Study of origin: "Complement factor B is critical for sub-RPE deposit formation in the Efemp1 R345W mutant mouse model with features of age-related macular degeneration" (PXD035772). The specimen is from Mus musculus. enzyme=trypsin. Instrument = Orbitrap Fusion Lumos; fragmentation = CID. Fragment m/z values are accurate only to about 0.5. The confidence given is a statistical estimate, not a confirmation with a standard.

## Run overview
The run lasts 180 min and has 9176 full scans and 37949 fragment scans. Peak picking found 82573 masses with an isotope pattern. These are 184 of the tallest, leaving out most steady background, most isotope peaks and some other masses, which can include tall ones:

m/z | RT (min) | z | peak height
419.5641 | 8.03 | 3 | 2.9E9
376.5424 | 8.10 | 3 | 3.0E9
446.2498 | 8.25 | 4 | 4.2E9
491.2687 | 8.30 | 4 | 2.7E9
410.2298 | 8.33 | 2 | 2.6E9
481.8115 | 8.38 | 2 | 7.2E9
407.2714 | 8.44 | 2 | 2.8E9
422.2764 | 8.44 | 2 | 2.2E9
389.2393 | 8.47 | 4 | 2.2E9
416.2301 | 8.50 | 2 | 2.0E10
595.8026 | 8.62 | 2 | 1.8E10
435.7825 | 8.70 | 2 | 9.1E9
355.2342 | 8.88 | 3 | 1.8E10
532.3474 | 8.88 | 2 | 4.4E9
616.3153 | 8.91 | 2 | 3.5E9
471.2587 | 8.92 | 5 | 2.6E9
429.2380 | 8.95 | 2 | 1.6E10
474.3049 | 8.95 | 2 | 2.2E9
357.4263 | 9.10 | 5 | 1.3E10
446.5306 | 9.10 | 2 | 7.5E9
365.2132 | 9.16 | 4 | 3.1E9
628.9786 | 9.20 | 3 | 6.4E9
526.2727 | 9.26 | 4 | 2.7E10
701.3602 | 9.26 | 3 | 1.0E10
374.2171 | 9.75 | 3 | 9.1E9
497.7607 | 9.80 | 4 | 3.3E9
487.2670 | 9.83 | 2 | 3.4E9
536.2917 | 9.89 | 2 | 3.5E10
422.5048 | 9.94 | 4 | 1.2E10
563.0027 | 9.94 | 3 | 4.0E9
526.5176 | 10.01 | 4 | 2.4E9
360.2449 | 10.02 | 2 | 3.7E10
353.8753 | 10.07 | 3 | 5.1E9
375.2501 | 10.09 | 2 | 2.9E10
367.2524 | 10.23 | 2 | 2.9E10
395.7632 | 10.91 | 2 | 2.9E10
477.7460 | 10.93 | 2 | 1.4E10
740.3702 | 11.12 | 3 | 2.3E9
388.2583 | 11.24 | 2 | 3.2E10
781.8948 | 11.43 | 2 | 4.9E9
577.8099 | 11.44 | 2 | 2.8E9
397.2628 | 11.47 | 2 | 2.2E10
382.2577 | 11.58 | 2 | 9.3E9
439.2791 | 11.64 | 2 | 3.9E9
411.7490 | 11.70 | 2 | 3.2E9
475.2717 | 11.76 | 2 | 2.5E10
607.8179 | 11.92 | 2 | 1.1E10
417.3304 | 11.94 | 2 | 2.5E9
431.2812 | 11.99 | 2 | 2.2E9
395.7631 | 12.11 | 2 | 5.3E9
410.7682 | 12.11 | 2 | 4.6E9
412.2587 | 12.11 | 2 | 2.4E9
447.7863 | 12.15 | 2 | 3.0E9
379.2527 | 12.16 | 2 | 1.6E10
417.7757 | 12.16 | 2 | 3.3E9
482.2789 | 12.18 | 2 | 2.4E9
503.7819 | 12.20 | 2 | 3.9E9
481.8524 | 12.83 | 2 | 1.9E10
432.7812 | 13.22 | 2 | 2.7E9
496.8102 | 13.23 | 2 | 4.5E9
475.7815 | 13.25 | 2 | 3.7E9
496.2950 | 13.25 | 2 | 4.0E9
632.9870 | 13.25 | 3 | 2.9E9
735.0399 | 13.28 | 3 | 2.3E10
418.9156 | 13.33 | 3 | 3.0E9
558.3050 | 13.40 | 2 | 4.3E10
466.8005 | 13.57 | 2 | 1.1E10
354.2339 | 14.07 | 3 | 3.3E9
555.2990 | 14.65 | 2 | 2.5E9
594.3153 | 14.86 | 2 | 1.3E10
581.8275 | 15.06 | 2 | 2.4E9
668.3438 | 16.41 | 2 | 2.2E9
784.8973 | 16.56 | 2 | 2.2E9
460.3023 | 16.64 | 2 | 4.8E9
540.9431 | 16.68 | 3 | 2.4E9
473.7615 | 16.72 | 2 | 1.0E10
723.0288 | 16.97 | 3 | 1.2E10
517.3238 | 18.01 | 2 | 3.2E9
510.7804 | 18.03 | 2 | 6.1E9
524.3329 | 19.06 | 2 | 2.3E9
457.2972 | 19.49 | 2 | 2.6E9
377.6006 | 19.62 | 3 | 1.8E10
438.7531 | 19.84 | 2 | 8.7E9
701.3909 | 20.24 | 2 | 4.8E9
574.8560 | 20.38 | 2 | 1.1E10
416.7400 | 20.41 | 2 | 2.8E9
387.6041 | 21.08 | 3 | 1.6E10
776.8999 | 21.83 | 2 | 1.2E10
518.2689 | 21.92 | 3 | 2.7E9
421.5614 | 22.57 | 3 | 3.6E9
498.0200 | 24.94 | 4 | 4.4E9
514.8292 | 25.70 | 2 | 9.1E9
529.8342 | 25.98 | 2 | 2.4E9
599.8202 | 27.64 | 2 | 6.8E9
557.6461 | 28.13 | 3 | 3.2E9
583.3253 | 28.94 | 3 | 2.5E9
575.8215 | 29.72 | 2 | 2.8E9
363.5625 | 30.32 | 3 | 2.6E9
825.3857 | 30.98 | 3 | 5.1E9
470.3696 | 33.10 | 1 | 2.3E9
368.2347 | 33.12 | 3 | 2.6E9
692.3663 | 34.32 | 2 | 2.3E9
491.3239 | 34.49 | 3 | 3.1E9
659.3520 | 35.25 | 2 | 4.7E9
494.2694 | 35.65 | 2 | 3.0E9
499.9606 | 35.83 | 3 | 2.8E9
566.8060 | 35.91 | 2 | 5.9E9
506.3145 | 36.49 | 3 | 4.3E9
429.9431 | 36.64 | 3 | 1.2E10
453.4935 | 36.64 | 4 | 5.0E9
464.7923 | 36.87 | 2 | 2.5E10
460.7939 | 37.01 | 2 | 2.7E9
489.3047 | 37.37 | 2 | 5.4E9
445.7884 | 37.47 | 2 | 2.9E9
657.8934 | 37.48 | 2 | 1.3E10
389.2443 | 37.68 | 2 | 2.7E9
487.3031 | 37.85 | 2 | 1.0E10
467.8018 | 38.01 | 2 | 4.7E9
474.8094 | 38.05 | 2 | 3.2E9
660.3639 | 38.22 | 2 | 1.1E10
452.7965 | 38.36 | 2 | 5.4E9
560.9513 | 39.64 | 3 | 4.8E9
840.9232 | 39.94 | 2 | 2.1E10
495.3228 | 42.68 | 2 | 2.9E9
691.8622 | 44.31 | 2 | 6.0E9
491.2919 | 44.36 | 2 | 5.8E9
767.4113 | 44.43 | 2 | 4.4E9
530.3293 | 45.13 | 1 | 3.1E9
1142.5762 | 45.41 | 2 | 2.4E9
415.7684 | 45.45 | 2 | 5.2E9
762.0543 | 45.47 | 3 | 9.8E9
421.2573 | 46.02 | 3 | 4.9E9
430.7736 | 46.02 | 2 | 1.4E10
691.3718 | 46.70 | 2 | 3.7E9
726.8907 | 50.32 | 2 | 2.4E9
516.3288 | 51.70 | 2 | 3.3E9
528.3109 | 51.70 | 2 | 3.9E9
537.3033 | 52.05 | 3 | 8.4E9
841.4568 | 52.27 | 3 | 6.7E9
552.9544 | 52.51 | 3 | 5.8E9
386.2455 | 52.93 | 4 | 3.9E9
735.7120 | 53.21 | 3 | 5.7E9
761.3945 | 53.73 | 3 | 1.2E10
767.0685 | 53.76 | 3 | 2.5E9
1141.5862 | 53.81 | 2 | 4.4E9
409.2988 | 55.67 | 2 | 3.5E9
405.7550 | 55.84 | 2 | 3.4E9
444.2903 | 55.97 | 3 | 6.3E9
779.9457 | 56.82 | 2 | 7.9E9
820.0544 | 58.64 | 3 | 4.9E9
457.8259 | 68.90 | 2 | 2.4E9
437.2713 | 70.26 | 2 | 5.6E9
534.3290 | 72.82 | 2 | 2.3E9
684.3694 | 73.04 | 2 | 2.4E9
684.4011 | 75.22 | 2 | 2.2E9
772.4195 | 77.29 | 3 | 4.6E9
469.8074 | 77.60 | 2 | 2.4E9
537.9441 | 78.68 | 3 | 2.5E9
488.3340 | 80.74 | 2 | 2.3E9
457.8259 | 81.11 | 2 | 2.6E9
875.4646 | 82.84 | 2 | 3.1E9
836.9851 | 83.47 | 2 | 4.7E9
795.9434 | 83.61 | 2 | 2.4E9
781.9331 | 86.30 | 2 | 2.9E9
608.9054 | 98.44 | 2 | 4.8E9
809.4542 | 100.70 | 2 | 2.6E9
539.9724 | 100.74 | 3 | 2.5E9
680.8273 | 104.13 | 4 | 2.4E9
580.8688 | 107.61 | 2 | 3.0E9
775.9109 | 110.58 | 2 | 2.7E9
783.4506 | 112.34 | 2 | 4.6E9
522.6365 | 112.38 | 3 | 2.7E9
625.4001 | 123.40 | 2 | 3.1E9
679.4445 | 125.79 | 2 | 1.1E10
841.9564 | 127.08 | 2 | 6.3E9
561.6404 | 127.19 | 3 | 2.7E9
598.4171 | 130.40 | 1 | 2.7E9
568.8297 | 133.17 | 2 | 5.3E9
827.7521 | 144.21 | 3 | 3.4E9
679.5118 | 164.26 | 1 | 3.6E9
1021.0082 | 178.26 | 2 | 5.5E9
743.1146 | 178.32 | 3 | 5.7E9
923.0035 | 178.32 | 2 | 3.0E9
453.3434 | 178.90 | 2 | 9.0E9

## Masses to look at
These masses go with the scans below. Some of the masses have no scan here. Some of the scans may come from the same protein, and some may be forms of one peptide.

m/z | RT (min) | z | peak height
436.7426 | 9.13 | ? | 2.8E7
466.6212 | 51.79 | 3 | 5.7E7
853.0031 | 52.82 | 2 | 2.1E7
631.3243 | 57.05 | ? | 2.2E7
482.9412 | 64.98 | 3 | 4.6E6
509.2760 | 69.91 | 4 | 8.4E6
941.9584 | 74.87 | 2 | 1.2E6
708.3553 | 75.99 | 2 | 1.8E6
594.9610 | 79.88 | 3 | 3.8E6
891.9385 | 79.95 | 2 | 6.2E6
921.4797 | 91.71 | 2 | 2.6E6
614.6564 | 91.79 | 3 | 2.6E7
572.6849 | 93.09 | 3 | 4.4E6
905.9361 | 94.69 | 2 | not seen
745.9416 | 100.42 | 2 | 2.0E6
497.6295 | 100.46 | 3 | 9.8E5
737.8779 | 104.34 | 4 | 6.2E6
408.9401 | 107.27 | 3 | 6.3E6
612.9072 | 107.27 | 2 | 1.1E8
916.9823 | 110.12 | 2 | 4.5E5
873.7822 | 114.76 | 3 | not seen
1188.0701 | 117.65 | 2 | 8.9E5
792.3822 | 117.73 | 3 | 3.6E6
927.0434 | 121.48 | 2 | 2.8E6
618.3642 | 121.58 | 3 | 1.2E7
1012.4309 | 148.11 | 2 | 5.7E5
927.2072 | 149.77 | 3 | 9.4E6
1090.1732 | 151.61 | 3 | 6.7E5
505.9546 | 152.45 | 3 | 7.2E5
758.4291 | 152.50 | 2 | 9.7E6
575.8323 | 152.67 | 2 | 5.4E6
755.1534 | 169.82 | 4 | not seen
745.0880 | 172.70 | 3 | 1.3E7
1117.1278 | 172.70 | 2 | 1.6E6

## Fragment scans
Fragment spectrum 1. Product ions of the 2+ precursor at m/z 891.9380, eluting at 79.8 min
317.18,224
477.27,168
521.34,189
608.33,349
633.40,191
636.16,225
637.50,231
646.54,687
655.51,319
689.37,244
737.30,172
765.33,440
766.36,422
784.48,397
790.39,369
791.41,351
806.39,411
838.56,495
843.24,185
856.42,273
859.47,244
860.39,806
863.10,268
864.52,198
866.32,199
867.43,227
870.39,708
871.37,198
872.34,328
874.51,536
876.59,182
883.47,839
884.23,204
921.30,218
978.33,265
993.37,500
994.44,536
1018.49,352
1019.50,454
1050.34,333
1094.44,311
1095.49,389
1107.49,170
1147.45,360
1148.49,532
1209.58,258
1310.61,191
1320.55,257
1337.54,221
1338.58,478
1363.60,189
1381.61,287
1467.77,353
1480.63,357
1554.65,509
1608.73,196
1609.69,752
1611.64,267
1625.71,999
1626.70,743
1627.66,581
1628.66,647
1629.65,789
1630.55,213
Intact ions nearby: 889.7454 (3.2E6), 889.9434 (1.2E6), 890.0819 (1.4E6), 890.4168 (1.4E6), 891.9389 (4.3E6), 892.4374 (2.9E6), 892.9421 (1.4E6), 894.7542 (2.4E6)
Putative peptide: (+229.16)-SEW(+3.99)EEVTNTAVER [very likely]
Protein: Titin (Ttn, A2ASS6)
Peaks accounted for:
689.37,y(6)
790.39,y(7)
1018.49,y(9)
1147.45,y(10)
1337.54,y(11)
317.18,b(1)
636.16,b(3)
765.33,b(4)
993.37,b(6)
1094.44,b(7)
1608.73,b(12)
1320.55,y(11)-NH3
1363.60,b(10)-NH3
608.33,a(3)
737.30,a(4)
866.32,a(5)

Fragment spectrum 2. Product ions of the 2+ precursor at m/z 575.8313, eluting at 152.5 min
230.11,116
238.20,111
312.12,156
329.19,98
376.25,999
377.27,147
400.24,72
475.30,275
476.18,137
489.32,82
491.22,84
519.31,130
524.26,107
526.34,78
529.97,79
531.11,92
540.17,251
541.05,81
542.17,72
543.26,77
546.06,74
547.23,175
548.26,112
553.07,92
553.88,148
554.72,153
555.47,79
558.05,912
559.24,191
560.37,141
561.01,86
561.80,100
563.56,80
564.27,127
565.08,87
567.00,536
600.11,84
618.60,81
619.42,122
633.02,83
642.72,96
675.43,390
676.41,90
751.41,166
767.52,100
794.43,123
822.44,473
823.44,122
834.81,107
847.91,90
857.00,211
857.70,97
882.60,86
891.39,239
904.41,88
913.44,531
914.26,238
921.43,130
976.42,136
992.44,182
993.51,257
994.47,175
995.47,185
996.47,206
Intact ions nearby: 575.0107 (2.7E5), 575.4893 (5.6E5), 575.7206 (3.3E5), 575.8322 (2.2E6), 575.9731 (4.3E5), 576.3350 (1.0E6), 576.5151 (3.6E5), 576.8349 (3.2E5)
Putative peptide: (+229.16)-GLFQFPGR [very likely]
Protein: Obscurin (Obscn, A2AAJ9)
Peaks accounted for:
329.19,y(3)
751.41,y(6)
376.25,y(6)²⁺
400.24,b(2)
547.23,b(3)
675.43,b(4)
822.44,b(5)
976.42,b(7)
312.12,y(3)-NH3
519.31,a(3)
567.00,precursor-H2O²⁺
676.41,b(4) 13C
823.44,b(5) 13C

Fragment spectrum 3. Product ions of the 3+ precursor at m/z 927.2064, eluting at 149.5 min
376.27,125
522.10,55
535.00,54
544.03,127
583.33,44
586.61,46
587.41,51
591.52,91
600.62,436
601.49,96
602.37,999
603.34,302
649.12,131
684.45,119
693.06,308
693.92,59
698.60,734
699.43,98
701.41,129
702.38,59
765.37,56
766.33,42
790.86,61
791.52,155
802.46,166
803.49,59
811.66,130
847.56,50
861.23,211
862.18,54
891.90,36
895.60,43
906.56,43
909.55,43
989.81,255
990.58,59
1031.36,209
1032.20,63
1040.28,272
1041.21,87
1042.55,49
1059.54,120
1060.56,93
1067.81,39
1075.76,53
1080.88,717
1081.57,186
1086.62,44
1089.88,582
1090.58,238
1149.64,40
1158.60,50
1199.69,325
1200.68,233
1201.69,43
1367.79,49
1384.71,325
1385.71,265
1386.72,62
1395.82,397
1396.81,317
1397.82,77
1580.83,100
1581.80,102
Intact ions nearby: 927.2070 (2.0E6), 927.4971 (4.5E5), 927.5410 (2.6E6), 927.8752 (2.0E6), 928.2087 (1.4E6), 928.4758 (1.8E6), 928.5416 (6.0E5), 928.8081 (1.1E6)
Putative peptide: (+229.16)-K(+229.16)PEATTLPVPEVQETVPEK(+229.16) [near certain]
Protein: Titin (Ttn, A2ASS6)
Peaks accounted for:
376.27,y(1)
602.37,y(3)
701.41,y(4)
802.46,y(5)
1059.54,y(7)
1158.60,y(8)
1384.71,y(10)
693.06,y(10)²⁺
1580.83,y(12)
790.86,y(12)²⁺
847.56,y(13)²⁺
587.41,b(1)
684.45,b(2)
1086.62,b(6)
544.03,b(6)²⁺
1199.69,b(7)
600.62,b(7)²⁺
649.12,b(8)²⁺
1395.82,b(9)
698.60,b(9)²⁺
811.66,b(11)²⁺
861.23,b(12)²⁺
989.81,b(14)²⁺
1040.28,b(15)²⁺
1089.88,b(16)²⁺
1042.55,y(7)-NH3
591.52,b(7)-H2O²⁺
1080.88,b(16)-H2O²⁺
1031.36,b(15)-H2O²⁺ or b(15)-NH3²⁺
603.34,y(3) 13C
702.38,y(4) 13C
803.49,y(5) 13C
1060.56,y(7) 13C
1200.68,b(7) 13C
1385.71,y(10) 13C
1396.81,b(9) 13C
1581.80,y(12) 13C

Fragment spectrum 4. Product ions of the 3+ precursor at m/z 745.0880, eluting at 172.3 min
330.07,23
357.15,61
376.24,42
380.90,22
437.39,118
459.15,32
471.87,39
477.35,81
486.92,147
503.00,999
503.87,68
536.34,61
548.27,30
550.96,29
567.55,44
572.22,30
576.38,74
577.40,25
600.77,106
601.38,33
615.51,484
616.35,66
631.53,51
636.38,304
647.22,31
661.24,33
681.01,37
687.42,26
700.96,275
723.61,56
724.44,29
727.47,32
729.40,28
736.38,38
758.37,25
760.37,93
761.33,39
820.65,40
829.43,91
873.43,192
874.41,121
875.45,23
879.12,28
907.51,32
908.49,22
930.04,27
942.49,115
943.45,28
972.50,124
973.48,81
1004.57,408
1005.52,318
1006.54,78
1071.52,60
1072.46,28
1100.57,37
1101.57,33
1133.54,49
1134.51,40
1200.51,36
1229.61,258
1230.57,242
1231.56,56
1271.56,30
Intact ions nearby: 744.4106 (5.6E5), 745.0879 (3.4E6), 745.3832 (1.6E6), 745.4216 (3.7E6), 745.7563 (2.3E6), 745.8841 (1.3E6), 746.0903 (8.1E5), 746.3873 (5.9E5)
Putative peptide: (+229.16)-DSSGALIVQEPPSFVTK(+229.16) [near certain]
Protein: Titin (Ttn, A2ASS6)
Peaks accounted for:
376.24,y(1)
477.35,y(2)
907.51,y(6)
1004.57,y(7)
503.00,y(7)²⁺
1133.54,y(8)
631.53,y(9)²⁺
681.01,y(10)²⁺
647.22,b(5)
760.37,b(6)
873.43,b(7)
437.39,b(7)²⁺
972.50,b(8)
486.92,b(8)²⁺
1100.57,b(9)
550.96,b(9)²⁺
1229.61,b(10)
615.51,b(10)²⁺
879.12,b(15)²⁺
548.27,a(4)
829.43,y(13)²⁺ or b(14)²⁺
761.33,b(6) 13C
874.41,b(7) 13C
908.49,y(6) 13C
973.48,b(8) 13C
1005.52,y(7) 13C
1134.51,y(8) 13C
1230.57,b(10) 13C

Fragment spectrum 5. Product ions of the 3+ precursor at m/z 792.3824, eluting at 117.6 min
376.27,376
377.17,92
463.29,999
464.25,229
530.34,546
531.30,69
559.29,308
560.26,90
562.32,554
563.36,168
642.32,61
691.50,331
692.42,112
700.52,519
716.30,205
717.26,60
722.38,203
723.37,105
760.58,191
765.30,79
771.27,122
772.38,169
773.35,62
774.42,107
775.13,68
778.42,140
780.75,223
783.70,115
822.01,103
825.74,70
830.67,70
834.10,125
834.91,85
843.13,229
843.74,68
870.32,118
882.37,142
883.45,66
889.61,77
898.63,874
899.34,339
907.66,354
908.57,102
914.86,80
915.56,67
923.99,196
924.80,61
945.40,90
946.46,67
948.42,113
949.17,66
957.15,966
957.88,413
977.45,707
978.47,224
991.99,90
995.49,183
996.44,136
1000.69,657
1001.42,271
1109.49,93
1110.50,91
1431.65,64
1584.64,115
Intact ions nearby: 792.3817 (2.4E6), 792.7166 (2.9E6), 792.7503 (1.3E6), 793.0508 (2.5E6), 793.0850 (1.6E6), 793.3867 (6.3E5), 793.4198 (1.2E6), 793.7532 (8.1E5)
Putative peptide: (+229.16)-ETVYC(+57.02)LNDDDETEVSK(+229.16) [near certain]
Protein: X-ray repair cross-complementing protein 5 (Xrcc5, P27641)
Peaks accounted for:
376.27,y(1)
463.29,y(2)
562.32,y(3)
691.50,y(4)
559.29,b(3)
722.38,b(4)
882.37,b(5)
995.49,b(6)
1109.49,b(7)
843.13,b(12)²⁺
907.66,b(13)²⁺
957.15,b(14)²⁺
1000.69,b(15)²⁺
774.42,y(5)-H2O
977.45,b(6)-H2O
834.10,b(12)-H2O²⁺
898.63,b(13)-H2O²⁺
377.17,y(1) 13C
464.25,y(2) 13C
560.26,b(3) 13C
563.36,y(3) 13C
692.42,y(4) 13C
723.37,b(4) 13C
883.45,b(5) 13C
978.47,b(6)-H2O 13C
996.44,b(6) 13C

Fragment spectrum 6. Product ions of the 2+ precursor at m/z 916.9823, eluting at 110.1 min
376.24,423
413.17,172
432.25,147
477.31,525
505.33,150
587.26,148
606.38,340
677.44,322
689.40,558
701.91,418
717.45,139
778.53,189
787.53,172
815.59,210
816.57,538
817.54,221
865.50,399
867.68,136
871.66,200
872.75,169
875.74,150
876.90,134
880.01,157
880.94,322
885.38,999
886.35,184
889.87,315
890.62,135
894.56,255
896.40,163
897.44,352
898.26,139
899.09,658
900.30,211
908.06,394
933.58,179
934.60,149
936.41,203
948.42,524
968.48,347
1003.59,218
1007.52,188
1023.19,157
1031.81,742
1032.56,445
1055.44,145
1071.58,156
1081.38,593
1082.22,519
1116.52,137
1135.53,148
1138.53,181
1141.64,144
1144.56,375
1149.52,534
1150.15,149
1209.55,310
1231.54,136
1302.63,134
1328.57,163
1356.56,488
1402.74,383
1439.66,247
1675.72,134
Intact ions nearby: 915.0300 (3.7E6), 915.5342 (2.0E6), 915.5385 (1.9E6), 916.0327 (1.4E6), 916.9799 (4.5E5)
Putative peptide: (+229.16)-W(+15.99)VAC(+57.02)GEPVPDTK(+229.16) [very likely]
Protein: Titin (Ttn, A2ASS6)
Peaks accounted for:
376.24,y(1)
477.31,y(2)
689.40,y(4)
885.38,y(6)
1071.58,y(8)
1231.54,y(9)
1302.63,y(10)
432.25,b(1)
948.42,b(6)
1144.56,b(8)
1356.56,b(10)
1439.66,b(11)-H2O
1116.52,a(8)
908.06,precursor-H2O²⁺
886.35,y(6) 13C

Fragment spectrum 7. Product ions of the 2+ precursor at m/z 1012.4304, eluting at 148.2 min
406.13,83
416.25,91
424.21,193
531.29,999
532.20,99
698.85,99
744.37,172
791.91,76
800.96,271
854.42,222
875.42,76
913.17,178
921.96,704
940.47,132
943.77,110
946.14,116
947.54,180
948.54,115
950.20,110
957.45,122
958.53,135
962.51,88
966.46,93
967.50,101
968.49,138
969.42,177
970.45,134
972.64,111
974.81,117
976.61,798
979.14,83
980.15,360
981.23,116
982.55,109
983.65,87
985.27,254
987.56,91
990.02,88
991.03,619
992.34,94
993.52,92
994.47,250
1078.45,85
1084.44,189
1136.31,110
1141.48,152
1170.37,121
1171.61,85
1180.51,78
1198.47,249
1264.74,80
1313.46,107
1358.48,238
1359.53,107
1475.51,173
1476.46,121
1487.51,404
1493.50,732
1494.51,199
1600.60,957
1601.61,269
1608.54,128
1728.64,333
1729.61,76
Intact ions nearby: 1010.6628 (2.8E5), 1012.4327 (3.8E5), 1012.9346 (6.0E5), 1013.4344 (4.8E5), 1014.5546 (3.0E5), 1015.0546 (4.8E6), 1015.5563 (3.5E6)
Putative peptide: (+229.16)-WDPPEDDGGC(+57.02)EIQNY [near certain]
Protein: Titin (Ttn, A2ASS6)
Peaks accounted for:
424.21,y(3)
940.47,y(8)
1170.37,y(10)
1493.50,y(13)
1608.54,y(14)
416.25,b(1)
531.29,b(2)
854.42,b(5)
969.42,b(6)
1084.44,b(7)
1141.48,b(8)
1198.47,b(9)
1358.48,b(10)
1487.51,b(11)
1600.60,b(12)
1728.64,b(13)
406.13,y(3)-H2O
1475.51,y(13)-H2O
1180.51,b(9)-H2O
532.20,b(2) 13C
970.45,b(6) 13C
1359.53,b(10) 13C
1476.46,y(13)-H2O 13C
1494.51,y(13) 13C
1601.61,b(12) 13C
1729.61,b(13) 13C

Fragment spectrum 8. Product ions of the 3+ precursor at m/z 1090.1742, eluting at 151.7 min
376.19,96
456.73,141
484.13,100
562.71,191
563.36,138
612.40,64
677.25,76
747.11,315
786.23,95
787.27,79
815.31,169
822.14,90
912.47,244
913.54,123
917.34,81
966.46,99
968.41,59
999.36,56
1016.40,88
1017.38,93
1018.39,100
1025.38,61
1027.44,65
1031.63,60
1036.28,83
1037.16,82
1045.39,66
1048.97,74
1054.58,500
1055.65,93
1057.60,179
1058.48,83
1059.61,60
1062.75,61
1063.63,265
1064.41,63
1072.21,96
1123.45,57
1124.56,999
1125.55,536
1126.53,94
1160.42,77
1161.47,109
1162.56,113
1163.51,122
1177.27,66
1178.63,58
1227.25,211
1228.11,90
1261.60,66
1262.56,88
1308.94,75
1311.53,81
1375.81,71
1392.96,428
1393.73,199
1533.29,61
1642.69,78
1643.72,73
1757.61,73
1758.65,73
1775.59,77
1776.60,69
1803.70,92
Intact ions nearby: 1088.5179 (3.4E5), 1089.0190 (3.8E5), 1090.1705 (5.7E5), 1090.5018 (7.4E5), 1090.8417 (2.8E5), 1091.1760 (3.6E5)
Putative peptide: C(+57.02)GPGEPAYTDEPVNMSAPATVPDPPENVK(+229.16) [very likely]
Protein: Titin (Ttn, A2ASS6)
Peaks accounted for:
376.19,y(1)
815.31,y(5)
912.47,y(6)
456.73,y(6)²⁺
1027.44,y(7)
1124.56,y(8)
562.71,y(8)²⁺
612.40,y(9)²⁺
747.11,y(12)²⁺
1177.27,b(11)
1227.25,b(24)²⁺
1375.81,y(24)-H2O²⁺
913.54,y(6) 13C
1125.55,y(8) 13C

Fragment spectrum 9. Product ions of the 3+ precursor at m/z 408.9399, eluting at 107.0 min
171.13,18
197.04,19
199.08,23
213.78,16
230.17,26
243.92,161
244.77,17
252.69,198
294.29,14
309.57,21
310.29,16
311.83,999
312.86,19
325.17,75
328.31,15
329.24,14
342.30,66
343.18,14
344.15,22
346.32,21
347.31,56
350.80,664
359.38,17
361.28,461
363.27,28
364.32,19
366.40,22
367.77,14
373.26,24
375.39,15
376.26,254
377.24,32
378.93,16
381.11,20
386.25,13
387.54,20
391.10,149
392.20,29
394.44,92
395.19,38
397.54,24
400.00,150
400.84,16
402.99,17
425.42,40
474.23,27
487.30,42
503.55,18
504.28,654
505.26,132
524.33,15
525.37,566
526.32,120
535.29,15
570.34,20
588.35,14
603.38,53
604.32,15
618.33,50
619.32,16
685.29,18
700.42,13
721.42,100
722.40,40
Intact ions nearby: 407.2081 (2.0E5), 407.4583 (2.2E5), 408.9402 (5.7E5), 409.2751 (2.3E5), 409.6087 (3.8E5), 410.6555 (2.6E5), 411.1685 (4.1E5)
Putative peptide: (+229.16)-VPVPVQK(+229.16) [near certain]
Protein: Titin (Ttn, A2ASS6)
Peaks accounted for:
376.26,y(1)
504.28,y(2)
252.69,y(2)²⁺
603.38,y(3)
350.80,y(4)²⁺
400.00,y(5)²⁺
525.37,b(3)
311.83,b(4)²⁺
721.42,b(5)
361.28,b(5)²⁺
425.42,b(6)²⁺
487.30,y(2)-NH3
377.24,y(1) 13C
505.26,y(2) 13C
526.32,b(3) 13C
604.32,y(3) 13C
722.40,b(5) 13C

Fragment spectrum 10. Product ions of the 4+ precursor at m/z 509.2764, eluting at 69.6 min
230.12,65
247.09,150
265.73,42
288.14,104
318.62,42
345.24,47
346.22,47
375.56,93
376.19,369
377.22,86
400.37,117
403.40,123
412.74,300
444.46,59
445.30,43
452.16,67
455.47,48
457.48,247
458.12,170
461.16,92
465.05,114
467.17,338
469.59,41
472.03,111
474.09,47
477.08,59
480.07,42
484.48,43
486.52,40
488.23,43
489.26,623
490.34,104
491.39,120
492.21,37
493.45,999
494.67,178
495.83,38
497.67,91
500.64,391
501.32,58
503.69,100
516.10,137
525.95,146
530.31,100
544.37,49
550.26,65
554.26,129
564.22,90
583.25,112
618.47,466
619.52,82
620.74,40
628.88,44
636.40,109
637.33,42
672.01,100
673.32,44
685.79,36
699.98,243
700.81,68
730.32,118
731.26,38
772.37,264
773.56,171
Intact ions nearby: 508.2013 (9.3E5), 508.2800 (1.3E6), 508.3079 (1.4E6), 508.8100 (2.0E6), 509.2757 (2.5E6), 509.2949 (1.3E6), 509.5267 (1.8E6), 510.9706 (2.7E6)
Putative peptide: (+229.16)-DSLRPDHGQYM(+15.99)IK(+229.16) [near certain]
Protein: Titin (Ttn, A2ASS6)
Peaks accounted for:
376.19,y(1)
489.26,y(2)
636.40,y(3)
564.22,y(12)³⁺
345.24,b(1)
457.48,b(6)²⁺
525.95,b(7)²⁺
554.26,b(8)²⁺
618.47,b(9)²⁺
699.98,b(10)²⁺
467.17,b(10)³⁺
412.74,b(9)³⁺ or y(8)³⁺
377.22,y(1) 13C
490.34,y(2) 13C
637.33,y(3) 13C

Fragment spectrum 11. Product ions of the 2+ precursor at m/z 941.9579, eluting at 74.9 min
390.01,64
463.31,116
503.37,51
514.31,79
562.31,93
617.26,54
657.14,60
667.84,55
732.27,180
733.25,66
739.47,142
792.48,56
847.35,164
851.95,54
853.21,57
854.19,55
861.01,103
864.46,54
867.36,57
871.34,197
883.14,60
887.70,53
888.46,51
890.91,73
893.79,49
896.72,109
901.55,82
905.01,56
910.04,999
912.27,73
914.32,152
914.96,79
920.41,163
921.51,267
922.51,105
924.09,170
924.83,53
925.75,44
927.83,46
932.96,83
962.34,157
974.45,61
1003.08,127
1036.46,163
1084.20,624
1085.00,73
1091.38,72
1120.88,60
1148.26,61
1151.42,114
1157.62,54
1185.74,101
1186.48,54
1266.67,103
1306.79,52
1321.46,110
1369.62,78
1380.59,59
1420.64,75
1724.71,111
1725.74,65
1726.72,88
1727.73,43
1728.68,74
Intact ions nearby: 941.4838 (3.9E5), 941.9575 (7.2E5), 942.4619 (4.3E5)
Relative to scan 5, this peptide measures about 492.22 Da lighter. Recurring here: that scan's y(2) and y(3). Shifted by that mass: that scan's b(5) to 390.01 (b(1) here), b(6) to 503.37 (b(2) here), b(7) to 617.26 (b(3) here).
Putative peptide: (+229.16)-C(+57.02)LNDDDETEVSK(+229.16) [near certain]
Protein: X-ray repair cross-complementing protein 5 (Xrcc5, P27641)
Peaks accounted for:
463.31,y(2)
562.31,y(3)
792.48,y(5)
921.51,y(6)
1036.46,y(7)
1151.42,y(8)
1266.67,y(9)
1380.59,y(10)
390.01,b(1)
503.37,b(2)
617.26,b(3)
732.27,b(4)
847.35,b(5)
962.34,b(6)
1091.38,b(7)
1321.46,b(9)
1420.64,b(10)
932.96,precursor-H2O²⁺
733.25,b(4) 13C
922.51,y(6) 13C

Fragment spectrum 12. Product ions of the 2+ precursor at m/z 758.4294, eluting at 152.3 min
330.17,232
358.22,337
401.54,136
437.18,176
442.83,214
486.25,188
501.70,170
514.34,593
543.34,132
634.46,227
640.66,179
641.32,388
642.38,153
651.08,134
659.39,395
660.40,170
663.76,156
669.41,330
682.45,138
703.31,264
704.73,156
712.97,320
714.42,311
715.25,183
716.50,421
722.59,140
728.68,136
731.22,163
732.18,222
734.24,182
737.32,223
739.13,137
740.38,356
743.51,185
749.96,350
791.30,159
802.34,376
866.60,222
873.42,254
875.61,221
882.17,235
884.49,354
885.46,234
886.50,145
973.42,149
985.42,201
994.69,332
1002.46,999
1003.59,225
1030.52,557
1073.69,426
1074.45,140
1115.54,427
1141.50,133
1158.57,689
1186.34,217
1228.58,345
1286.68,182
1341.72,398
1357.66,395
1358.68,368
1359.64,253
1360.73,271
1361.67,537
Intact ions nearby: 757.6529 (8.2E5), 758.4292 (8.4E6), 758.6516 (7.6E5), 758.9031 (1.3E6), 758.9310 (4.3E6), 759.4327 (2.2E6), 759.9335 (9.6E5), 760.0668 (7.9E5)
Putative peptide: (+229.16)-QQGC(+57.02)VAELLLR [near certain]
Protein: Obscurin (Obscn, A2AAJ9)
Peaks accounted for:
514.34,y(4)
714.42,y(6)
973.42,y(8)
1030.52,y(9)
1158.57,y(10)
358.22,b(1)
486.25,b(2)
543.34,b(3)
703.31,b(4)
802.34,b(5)
873.42,b(6)
1002.46,b(7)
1115.54,b(8)
1228.58,b(9)
1341.72,b(10)
985.42,b(7)-NH3
330.17,a(1)
715.25,y(6) 13C
1003.59,b(7) 13C

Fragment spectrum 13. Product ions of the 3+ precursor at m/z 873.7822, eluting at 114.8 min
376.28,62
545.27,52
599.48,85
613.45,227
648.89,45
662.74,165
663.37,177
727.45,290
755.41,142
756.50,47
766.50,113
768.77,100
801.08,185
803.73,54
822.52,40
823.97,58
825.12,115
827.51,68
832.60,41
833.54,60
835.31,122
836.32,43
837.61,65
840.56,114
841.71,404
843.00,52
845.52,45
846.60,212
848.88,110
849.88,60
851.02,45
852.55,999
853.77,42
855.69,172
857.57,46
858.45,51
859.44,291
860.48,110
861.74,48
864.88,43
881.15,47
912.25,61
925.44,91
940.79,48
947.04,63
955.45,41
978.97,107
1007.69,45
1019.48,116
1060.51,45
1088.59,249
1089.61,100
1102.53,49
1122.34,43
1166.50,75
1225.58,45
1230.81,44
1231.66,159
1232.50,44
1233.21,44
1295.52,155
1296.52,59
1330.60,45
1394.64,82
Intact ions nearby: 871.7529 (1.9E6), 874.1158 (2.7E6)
Putative peptide: (+229.16)-NGGSPIIGYHVEM(+15.99)C(+57.02)PVGTEK(+229.16) [near certain]
Protein: Titin (Ttn, A2ASS6)
Peaks accounted for:
376.28,y(1)
663.37,y(4)
859.44,y(6)
1019.48,y(7)
1166.50,y(8)
1295.52,y(9)
1394.64,y(10)
766.50,y(11)²⁺
545.27,b(4)
755.41,b(6)
925.44,b(8)
1088.59,b(9)
1225.58,b(10)
613.45,b(10)²⁺
662.74,b(11)²⁺
727.45,b(12)²⁺
801.08,b(13)²⁺
978.97,b(16)²⁺
840.56,a(7)
1060.51,a(9)
756.50,b(6) 13C
860.48,y(6) 13C
1089.61,b(9) 13C
1296.52,y(9) 13C

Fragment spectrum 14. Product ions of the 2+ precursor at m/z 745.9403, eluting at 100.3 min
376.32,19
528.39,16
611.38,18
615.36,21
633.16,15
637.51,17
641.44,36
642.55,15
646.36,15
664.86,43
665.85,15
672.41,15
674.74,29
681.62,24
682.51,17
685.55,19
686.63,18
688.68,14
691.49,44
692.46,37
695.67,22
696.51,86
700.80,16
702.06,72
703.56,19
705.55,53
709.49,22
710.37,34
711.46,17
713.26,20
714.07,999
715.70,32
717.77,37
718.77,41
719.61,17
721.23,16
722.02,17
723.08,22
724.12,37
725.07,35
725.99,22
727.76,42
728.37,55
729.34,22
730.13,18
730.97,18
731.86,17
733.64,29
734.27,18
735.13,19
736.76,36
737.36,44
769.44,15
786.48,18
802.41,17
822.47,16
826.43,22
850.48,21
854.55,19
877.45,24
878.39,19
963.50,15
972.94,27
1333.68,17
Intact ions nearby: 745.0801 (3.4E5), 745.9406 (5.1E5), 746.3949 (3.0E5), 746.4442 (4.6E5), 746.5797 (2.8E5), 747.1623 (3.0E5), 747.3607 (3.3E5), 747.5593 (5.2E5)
Putative peptide: (+229.16)-GQLINVM(+15.99)NK(+229.16) [very likely]
Protein: Intersectin-2 (Itsn2, Q9Z0R6)
Peaks accounted for:
850.48,y(5)
641.44,b(4)
642.55,b(4) 13C

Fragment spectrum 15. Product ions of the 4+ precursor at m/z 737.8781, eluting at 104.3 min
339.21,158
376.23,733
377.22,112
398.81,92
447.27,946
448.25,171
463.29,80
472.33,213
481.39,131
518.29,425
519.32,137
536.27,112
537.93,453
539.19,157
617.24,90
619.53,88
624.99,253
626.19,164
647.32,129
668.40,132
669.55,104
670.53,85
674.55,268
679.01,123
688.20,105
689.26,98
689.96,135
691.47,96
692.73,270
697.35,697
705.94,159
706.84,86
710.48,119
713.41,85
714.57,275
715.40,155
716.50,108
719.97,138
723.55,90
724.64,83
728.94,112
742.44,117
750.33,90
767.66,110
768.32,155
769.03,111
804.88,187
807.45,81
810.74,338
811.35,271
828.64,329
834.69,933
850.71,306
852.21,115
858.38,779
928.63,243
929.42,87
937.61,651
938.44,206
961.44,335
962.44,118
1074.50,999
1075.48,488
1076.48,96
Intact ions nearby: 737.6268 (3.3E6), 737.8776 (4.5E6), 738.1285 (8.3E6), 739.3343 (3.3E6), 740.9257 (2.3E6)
Putative peptide: (+229.16)-QAQSSTEIPLQAESGQGTEEEAAK(+229.16) as its M+1 isotope [very likely]
Protein: A-kinase anchor protein 12 (Akap12, Q9WTQ5)
Peaks accounted for:
376.23,y(1)
447.27,y(2)
518.29,y(3)
647.32,y(4)
668.40,y(11)²⁺
768.32,y(13)²⁺
937.61,y(16)²⁺
961.44,b(7)
1074.50,b(8)
537.93,b(8)²⁺
742.44,b(12)²⁺
850.71,b(14)²⁺
377.22,y(1) 13C
448.25,y(2) 13C
519.32,y(3) 13C
962.44,b(7) 13C
1075.48,b(8) 13C

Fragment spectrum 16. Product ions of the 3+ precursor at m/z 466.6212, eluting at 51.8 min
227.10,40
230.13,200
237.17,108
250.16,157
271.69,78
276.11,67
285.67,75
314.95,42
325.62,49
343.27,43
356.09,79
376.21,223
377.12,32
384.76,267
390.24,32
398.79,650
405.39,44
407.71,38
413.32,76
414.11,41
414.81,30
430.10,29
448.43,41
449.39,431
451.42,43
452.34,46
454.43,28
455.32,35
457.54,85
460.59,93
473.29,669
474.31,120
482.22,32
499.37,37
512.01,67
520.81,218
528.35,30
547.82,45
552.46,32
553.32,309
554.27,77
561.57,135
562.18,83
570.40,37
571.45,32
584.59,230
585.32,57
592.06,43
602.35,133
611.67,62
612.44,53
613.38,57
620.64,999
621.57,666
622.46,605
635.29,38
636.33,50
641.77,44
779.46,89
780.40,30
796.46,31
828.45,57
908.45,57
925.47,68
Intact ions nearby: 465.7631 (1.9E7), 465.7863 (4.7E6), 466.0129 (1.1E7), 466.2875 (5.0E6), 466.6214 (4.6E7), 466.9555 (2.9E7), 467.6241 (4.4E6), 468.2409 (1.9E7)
Putative peptide: (+229.16)-IRAPEEPK(+229.16) [near certain]
Protein: Titin (Ttn, A2ASS6)
Peaks accounted for:
376.21,y(1)
473.29,y(2)
237.17,y(2)²⁺
602.35,y(3)
828.45,y(5)
414.81,y(5)²⁺
528.35,y(7)²⁺
343.27,b(1)
499.37,b(2)
250.16,b(2)²⁺
570.40,b(3)
796.46,b(5)
398.79,b(5)²⁺
925.47,b(6)
553.32,b(3)-NH3
779.46,b(5)-NH3
460.59,precursor-H2O³⁺
377.12,y(1) 13C
474.31,y(2) 13C
554.27,b(3)-NH3 13C
780.40,b(5)-NH3 13C

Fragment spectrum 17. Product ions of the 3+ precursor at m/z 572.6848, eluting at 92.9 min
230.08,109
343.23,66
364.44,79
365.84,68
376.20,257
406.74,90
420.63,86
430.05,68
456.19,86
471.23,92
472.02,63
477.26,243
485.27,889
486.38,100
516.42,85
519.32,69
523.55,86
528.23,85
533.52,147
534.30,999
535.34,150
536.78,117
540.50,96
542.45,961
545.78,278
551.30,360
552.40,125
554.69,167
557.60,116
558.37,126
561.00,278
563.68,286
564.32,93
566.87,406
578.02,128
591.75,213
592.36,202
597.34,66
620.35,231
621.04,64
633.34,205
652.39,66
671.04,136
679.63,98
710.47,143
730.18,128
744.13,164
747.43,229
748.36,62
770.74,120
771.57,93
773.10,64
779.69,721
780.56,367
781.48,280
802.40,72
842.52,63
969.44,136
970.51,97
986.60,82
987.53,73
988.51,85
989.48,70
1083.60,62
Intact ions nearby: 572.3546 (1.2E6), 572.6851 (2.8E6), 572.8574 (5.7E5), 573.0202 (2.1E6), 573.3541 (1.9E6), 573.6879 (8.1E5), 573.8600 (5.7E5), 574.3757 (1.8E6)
Putative peptide: (+229.16)-ERVIIENVGTK(+229.16) [near certain]
Protein: Titin (Ttn, A2ASS6)
Peaks accounted for:
376.20,y(1)
477.26,y(2)
534.30,y(3)
633.34,y(4)
747.43,y(5)
679.63,y(10)²⁺
364.44,b(4)²⁺
420.63,b(5)²⁺
969.44,b(6)
485.27,b(6)²⁺
1083.60,b(7)
542.45,b(7)²⁺
591.75,b(8)²⁺
620.35,b(9)²⁺
597.34,b(3)-NH3
566.87,precursor-H2O³⁺
535.34,y(3) 13C
748.36,y(5) 13C
970.51,b(6) 13C

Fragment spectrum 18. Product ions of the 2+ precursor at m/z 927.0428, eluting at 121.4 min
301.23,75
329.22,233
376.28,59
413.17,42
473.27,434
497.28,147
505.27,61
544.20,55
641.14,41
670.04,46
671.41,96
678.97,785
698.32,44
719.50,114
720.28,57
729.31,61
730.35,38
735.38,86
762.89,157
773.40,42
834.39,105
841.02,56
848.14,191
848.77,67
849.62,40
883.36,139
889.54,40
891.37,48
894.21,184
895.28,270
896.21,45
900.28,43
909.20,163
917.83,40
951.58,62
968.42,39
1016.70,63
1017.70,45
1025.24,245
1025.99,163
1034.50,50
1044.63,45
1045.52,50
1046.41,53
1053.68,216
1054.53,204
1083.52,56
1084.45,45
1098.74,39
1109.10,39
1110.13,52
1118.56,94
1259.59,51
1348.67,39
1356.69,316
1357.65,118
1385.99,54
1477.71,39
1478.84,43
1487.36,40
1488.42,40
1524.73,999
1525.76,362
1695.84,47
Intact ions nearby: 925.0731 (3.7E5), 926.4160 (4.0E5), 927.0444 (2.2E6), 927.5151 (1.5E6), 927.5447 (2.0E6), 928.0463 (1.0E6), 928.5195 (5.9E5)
Putative peptide: (+229.16)-VPAPPQTVVTEEK(+229.16) [near certain]
Protein: Titin (Ttn, A2ASS6)
Peaks accounted for:
376.28,y(1)
505.27,y(2)
735.38,y(4)
834.39,y(5)
1034.50,y(7)
1259.59,y(9)
1356.69,y(10)
678.97,y(10)²⁺
1524.73,y(12)
762.89,y(12)²⁺
329.22,b(1)
497.28,b(3)
1118.56,b(9)
1348.67,b(11)
1477.71,b(12)
301.23,a(1)
1357.65,y(10) 13C
1478.84,b(12) 13C
1525.76,y(12) 13C

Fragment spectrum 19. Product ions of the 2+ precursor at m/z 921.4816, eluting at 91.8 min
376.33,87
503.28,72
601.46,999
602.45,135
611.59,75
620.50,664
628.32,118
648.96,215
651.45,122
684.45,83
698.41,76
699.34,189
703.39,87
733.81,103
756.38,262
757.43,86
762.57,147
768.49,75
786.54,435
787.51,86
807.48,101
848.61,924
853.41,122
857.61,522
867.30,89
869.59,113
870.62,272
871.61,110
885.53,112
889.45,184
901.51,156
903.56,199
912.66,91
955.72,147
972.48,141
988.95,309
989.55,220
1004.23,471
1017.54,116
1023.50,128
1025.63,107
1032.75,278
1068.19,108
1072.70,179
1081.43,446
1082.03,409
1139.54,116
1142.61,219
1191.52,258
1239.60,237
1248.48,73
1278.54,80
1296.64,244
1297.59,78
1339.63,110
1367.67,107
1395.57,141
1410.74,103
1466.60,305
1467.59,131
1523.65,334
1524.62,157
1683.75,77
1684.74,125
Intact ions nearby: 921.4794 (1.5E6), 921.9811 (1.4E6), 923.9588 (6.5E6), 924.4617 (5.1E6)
Putative peptide: (+229.16)-C(+57.02)LAENSMGVSSTK(+229.16) [very likely]
Protein: Obscurin (Obscn, A2AAJ9)
Peaks accounted for:
376.33,y(1)
651.45,y(4)
807.48,y(6)
1025.63,y(8)
1139.54,y(9)
1339.63,y(11)
503.28,b(2)
703.39,b(4)
1191.52,b(9)
1278.54,b(10)
1466.60,b(12)
1017.54,b(7)-H2O
912.66,precursor-H2O²⁺
1467.59,b(12) 13C

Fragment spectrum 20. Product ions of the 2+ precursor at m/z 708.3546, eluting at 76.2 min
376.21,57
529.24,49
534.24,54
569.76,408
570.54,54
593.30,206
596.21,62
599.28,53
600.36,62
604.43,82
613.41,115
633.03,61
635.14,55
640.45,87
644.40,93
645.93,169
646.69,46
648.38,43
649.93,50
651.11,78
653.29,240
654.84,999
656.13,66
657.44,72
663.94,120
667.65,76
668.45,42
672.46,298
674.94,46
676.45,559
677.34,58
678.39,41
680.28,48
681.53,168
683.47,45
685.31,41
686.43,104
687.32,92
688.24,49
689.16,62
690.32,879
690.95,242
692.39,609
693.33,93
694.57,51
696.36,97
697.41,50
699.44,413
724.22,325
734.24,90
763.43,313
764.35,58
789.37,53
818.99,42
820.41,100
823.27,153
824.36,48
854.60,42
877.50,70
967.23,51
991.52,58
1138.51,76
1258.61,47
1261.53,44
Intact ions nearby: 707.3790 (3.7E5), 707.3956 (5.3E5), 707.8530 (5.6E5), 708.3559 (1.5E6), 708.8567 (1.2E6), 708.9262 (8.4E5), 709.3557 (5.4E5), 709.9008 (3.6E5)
Putative peptide: (+229.16)-YTVVAGGNM(+15.99)STA [near certain]
Protein: Titin (Ttn, A2ASS6)
Peaks accounted for:
596.21,y(6)
653.29,y(7)
724.22,y(8)
823.27,y(9)
593.30,b(3)
692.39,b(4)
763.43,b(5)
820.41,b(6)
877.50,b(7)
991.52,b(8)
1138.51,b(9)
635.14,y(7)-H2O
699.44,precursor-H2O²⁺
693.33,b(4) 13C
764.35,b(5) 13C
824.36,y(9) 13C

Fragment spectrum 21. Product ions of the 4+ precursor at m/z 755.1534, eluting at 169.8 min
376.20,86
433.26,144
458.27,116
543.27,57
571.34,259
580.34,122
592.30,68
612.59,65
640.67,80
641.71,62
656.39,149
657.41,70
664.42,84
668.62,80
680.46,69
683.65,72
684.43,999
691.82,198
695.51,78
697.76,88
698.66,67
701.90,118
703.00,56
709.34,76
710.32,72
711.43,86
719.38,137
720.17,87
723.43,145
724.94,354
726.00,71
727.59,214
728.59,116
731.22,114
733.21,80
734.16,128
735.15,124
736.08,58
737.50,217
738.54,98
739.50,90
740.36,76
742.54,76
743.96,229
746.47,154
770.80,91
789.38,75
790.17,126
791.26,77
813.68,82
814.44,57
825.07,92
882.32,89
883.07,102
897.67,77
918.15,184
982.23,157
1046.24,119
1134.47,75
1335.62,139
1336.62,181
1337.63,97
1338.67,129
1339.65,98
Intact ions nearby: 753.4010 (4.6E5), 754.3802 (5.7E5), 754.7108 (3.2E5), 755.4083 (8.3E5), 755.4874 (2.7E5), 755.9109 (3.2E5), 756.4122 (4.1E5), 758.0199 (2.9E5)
Putative peptide: (+229.16)-AVGRPAQLGAQGLEADAQQW(+31.99)EFGK(+229.16) [very likely]
Protein: 182 kDa tankyrase-1-binding protein (Tnks1bp1, P58871)
Peaks accounted for:
376.20,y(1)
433.26,y(2)
580.34,y(3)
709.34,y(4)
592.30,y(7)²⁺
1335.62,b(12)
668.62,b(12)²⁺
724.94,b(13)²⁺
789.38,b(14)²⁺
825.07,b(15)²⁺
882.32,b(16)²⁺
918.15,b(17)²⁺
982.23,b(18)²⁺
1046.24,b(19)²⁺ or y(17)-H2O²⁺

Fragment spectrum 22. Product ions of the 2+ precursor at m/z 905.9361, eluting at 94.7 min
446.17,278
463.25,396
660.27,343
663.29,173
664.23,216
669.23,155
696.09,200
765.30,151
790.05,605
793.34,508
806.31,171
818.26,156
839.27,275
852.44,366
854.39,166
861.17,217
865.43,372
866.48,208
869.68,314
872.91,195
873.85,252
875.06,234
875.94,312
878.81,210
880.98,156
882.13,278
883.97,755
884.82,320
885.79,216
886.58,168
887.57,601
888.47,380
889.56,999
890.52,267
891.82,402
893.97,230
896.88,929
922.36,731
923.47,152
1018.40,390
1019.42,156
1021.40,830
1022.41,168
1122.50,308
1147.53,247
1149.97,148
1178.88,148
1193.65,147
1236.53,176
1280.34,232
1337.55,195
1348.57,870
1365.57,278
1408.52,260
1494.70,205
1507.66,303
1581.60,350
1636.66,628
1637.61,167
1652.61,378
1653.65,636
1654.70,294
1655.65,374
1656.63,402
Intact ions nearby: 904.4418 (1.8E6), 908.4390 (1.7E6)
Relative to scan 1, this peptide measures about 28.00 Da heavier. Recurring here: that scan's y(9) and y(10). Moved by the same mass: that scan's b(3) to 664.23, b(4) to 793.34, b(6) to 1021.40, b(7) to 1122.50, b(12) to 1636.66.
Putative peptide: (+229.16)-SEW(+31.99)EEVTNTAVER [very likely]
Protein: Titin (Ttn, A2ASS6)
Peaks accounted for:
889.56,y(8)
1018.40,y(9)
1147.53,y(10)
1365.57,y(11)
1494.70,y(12)
446.17,b(2)
664.23,b(3)
793.34,b(4)
922.36,b(5)
1021.40,b(6)
1122.50,b(7)
1236.53,b(8)
1337.55,b(9)
1408.52,b(10)
1507.66,b(11)
1636.66,b(12)
765.30,a(4)
896.88,precursor-H2O²⁺
890.52,y(8) 13C
923.47,b(5) 13C
1019.42,y(9) 13C
1022.41,b(6) 13C
1637.61,b(12) 13C

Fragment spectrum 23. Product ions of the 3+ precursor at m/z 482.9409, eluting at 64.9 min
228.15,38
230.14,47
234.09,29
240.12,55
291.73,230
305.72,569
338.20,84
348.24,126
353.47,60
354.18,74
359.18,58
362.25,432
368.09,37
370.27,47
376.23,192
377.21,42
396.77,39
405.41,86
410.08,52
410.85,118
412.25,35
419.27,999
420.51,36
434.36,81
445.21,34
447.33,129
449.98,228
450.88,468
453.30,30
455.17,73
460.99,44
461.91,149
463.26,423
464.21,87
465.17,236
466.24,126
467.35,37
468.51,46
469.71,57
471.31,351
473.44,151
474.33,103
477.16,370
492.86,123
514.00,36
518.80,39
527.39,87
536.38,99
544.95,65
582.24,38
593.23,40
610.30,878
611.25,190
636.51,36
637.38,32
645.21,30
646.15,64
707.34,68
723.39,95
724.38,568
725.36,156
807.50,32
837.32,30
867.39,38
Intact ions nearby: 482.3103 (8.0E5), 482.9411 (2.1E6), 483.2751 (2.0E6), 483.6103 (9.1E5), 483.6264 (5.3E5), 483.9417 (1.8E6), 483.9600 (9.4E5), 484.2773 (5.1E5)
Putative peptide: (+229.16)-ENHLNFSK(+229.16) [near certain]
Protein: Intersectin-2 (Itsn2, Q9Z0R6)
Peaks accounted for:
376.23,y(1)
463.26,y(2)
724.38,y(4)
544.95,y(7)²⁺
723.39,b(4)
362.25,b(4)²⁺
837.32,b(5)
492.86,b(6)²⁺
536.38,b(7)²⁺
455.17,b(2)-H2O
527.39,b(7)-H2O²⁺
582.24,a(3)
305.72,b(3)²⁺ or y(3)²⁺
419.27,y(5)²⁺ or b(5)²⁺
610.30,y(3) or b(3)
477.16,precursor-H2O³⁺
377.21,y(1) 13C
464.21,y(2) 13C
725.36,y(4) 13C

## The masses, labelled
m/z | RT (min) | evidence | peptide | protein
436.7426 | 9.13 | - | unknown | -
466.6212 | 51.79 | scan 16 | (+229.16)-IRAPEEPK(+229.16) | Ttn
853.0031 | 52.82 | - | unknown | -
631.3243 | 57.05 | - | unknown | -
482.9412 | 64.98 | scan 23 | (+229.16)-ENHLNFSK(+229.16) | Itsn2
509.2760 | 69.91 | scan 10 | (+229.16)-DSLRPDHGQYM(+15.99)IK(+229.16) | Ttn
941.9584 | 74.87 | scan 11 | (+229.16)-C(+57.02)LNDDDETEVSK(+229.16) | Xrcc5
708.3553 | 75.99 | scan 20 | (+229.16)-YTVVAGGNM(+15.99)STA | Ttn
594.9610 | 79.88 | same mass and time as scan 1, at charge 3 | (+229.16)-SEW(+3.99)EEVTNTAVER | Ttn
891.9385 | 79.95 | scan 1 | (+229.16)-SEW(+3.99)EEVTNTAVER | Ttn
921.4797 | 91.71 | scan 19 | (+229.16)-C(+57.02)LAENSMGVSSTK(+229.16) | Obscn
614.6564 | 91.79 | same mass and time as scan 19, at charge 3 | (+229.16)-C(+57.02)LAENSMGVSSTK(+229.16) | Obscn
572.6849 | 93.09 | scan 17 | (+229.16)-ERVIIENVGTK(+229.16) | Ttn
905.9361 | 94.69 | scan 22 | (+229.16)-SEW(+31.99)EEVTNTAVER | Ttn
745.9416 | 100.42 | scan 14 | (+229.16)-GQLINVM(+15.99)NK(+229.16) | Itsn2
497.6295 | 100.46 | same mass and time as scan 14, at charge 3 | (+229.16)-GQLINVM(+15.99)NK(+229.16) | Itsn2
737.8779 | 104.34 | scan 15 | (+229.16)-QAQSSTEIPLQAESGQGTEEEAAK(+229.16) as its M+1 isotope | Akap12
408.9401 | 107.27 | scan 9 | (+229.16)-VPVPVQK(+229.16) | Ttn
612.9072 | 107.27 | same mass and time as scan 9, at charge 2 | (+229.16)-VPVPVQK(+229.16) | Ttn
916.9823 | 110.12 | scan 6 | (+229.16)-W(+15.99)VAC(+57.02)GEPVPDTK(+229.16) | Ttn
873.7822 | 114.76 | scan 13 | (+229.16)-NGGSPIIGYHVEM(+15.99)C(+57.02)PVGTEK(+229.16) | Ttn
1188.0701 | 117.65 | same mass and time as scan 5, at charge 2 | (+229.16)-ETVYC(+57.02)LNDDDETEVSK(+229.16) | Xrcc5
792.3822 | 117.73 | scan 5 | (+229.16)-ETVYC(+57.02)LNDDDETEVSK(+229.16) | Xrcc5
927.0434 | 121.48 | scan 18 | (+229.16)-VPAPPQTVVTEEK(+229.16) | Ttn
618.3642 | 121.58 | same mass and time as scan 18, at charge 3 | (+229.16)-VPAPPQTVVTEEK(+229.16) | Ttn
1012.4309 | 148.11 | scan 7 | (+229.16)-WDPPEDDGGC(+57.02)EIQNY | Ttn
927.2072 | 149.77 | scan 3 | (+229.16)-K(+229.16)PEATTLPVPEVQETVPEK(+229.16) | Ttn
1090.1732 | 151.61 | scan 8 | C(+57.02)GPGEPAYTDEPVNMSAPATVPDPPENVK(+229.16) | Ttn
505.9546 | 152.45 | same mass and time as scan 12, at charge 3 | (+229.16)-QQGC(+57.02)VAELLLR | Obscn
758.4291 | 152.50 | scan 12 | (+229.16)-QQGC(+57.02)VAELLLR | Obscn
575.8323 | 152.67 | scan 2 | (+229.16)-GLFQFPGR | Obscn
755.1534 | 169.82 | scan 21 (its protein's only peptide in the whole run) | (+229.16)-AVGRPAQLGAQGLEADAQQW(+31.99)EFGK(+229.16) | Tnks1bp1 (rests on one peptide)
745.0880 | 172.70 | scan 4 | (+229.16)-DSSGALIVQEPPSFVTK(+229.16) | Ttn
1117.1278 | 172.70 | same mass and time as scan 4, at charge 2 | (+229.16)-DSSGALIVQEPPSFVTK(+229.16) | Ttn

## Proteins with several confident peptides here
- Scans 1, 3, 4, 6, 7, 8, 9, 10, 13, 16, 17, 18, 20 and 22: 13 peptides of Titin (Ttn, A2ASS6). These scans cover residues 3133-3144, 5083-5099, 11239-11245, 11417-11424, 11510-11522, 11996-12014, 15356-15384, 15423-15434, 16100-16119, 16559-16571, 16937-16947, 17333-17345 and 20106-20120 of its 35213 residues.
- Scans 2, 12 and 19: 3 peptides of Obscurin (Obscn, A2AAJ9). These scans cover residues 4884-4894, 6150-6162 and 8318-8325 of its 8886 residues.
- Scans 5 and 11: 2 peptides of X-ray repair cross-complementing protein 5 (Xrcc5, P27641). These scans cover residues 292-307 of its 732 residues.
- Scans 14 and 23: 2 peptides of Intersectin-2 (Itsn2, Q9Z0R6). These scans cover residues 868-875 and 1112-1120 of its 1659 residues.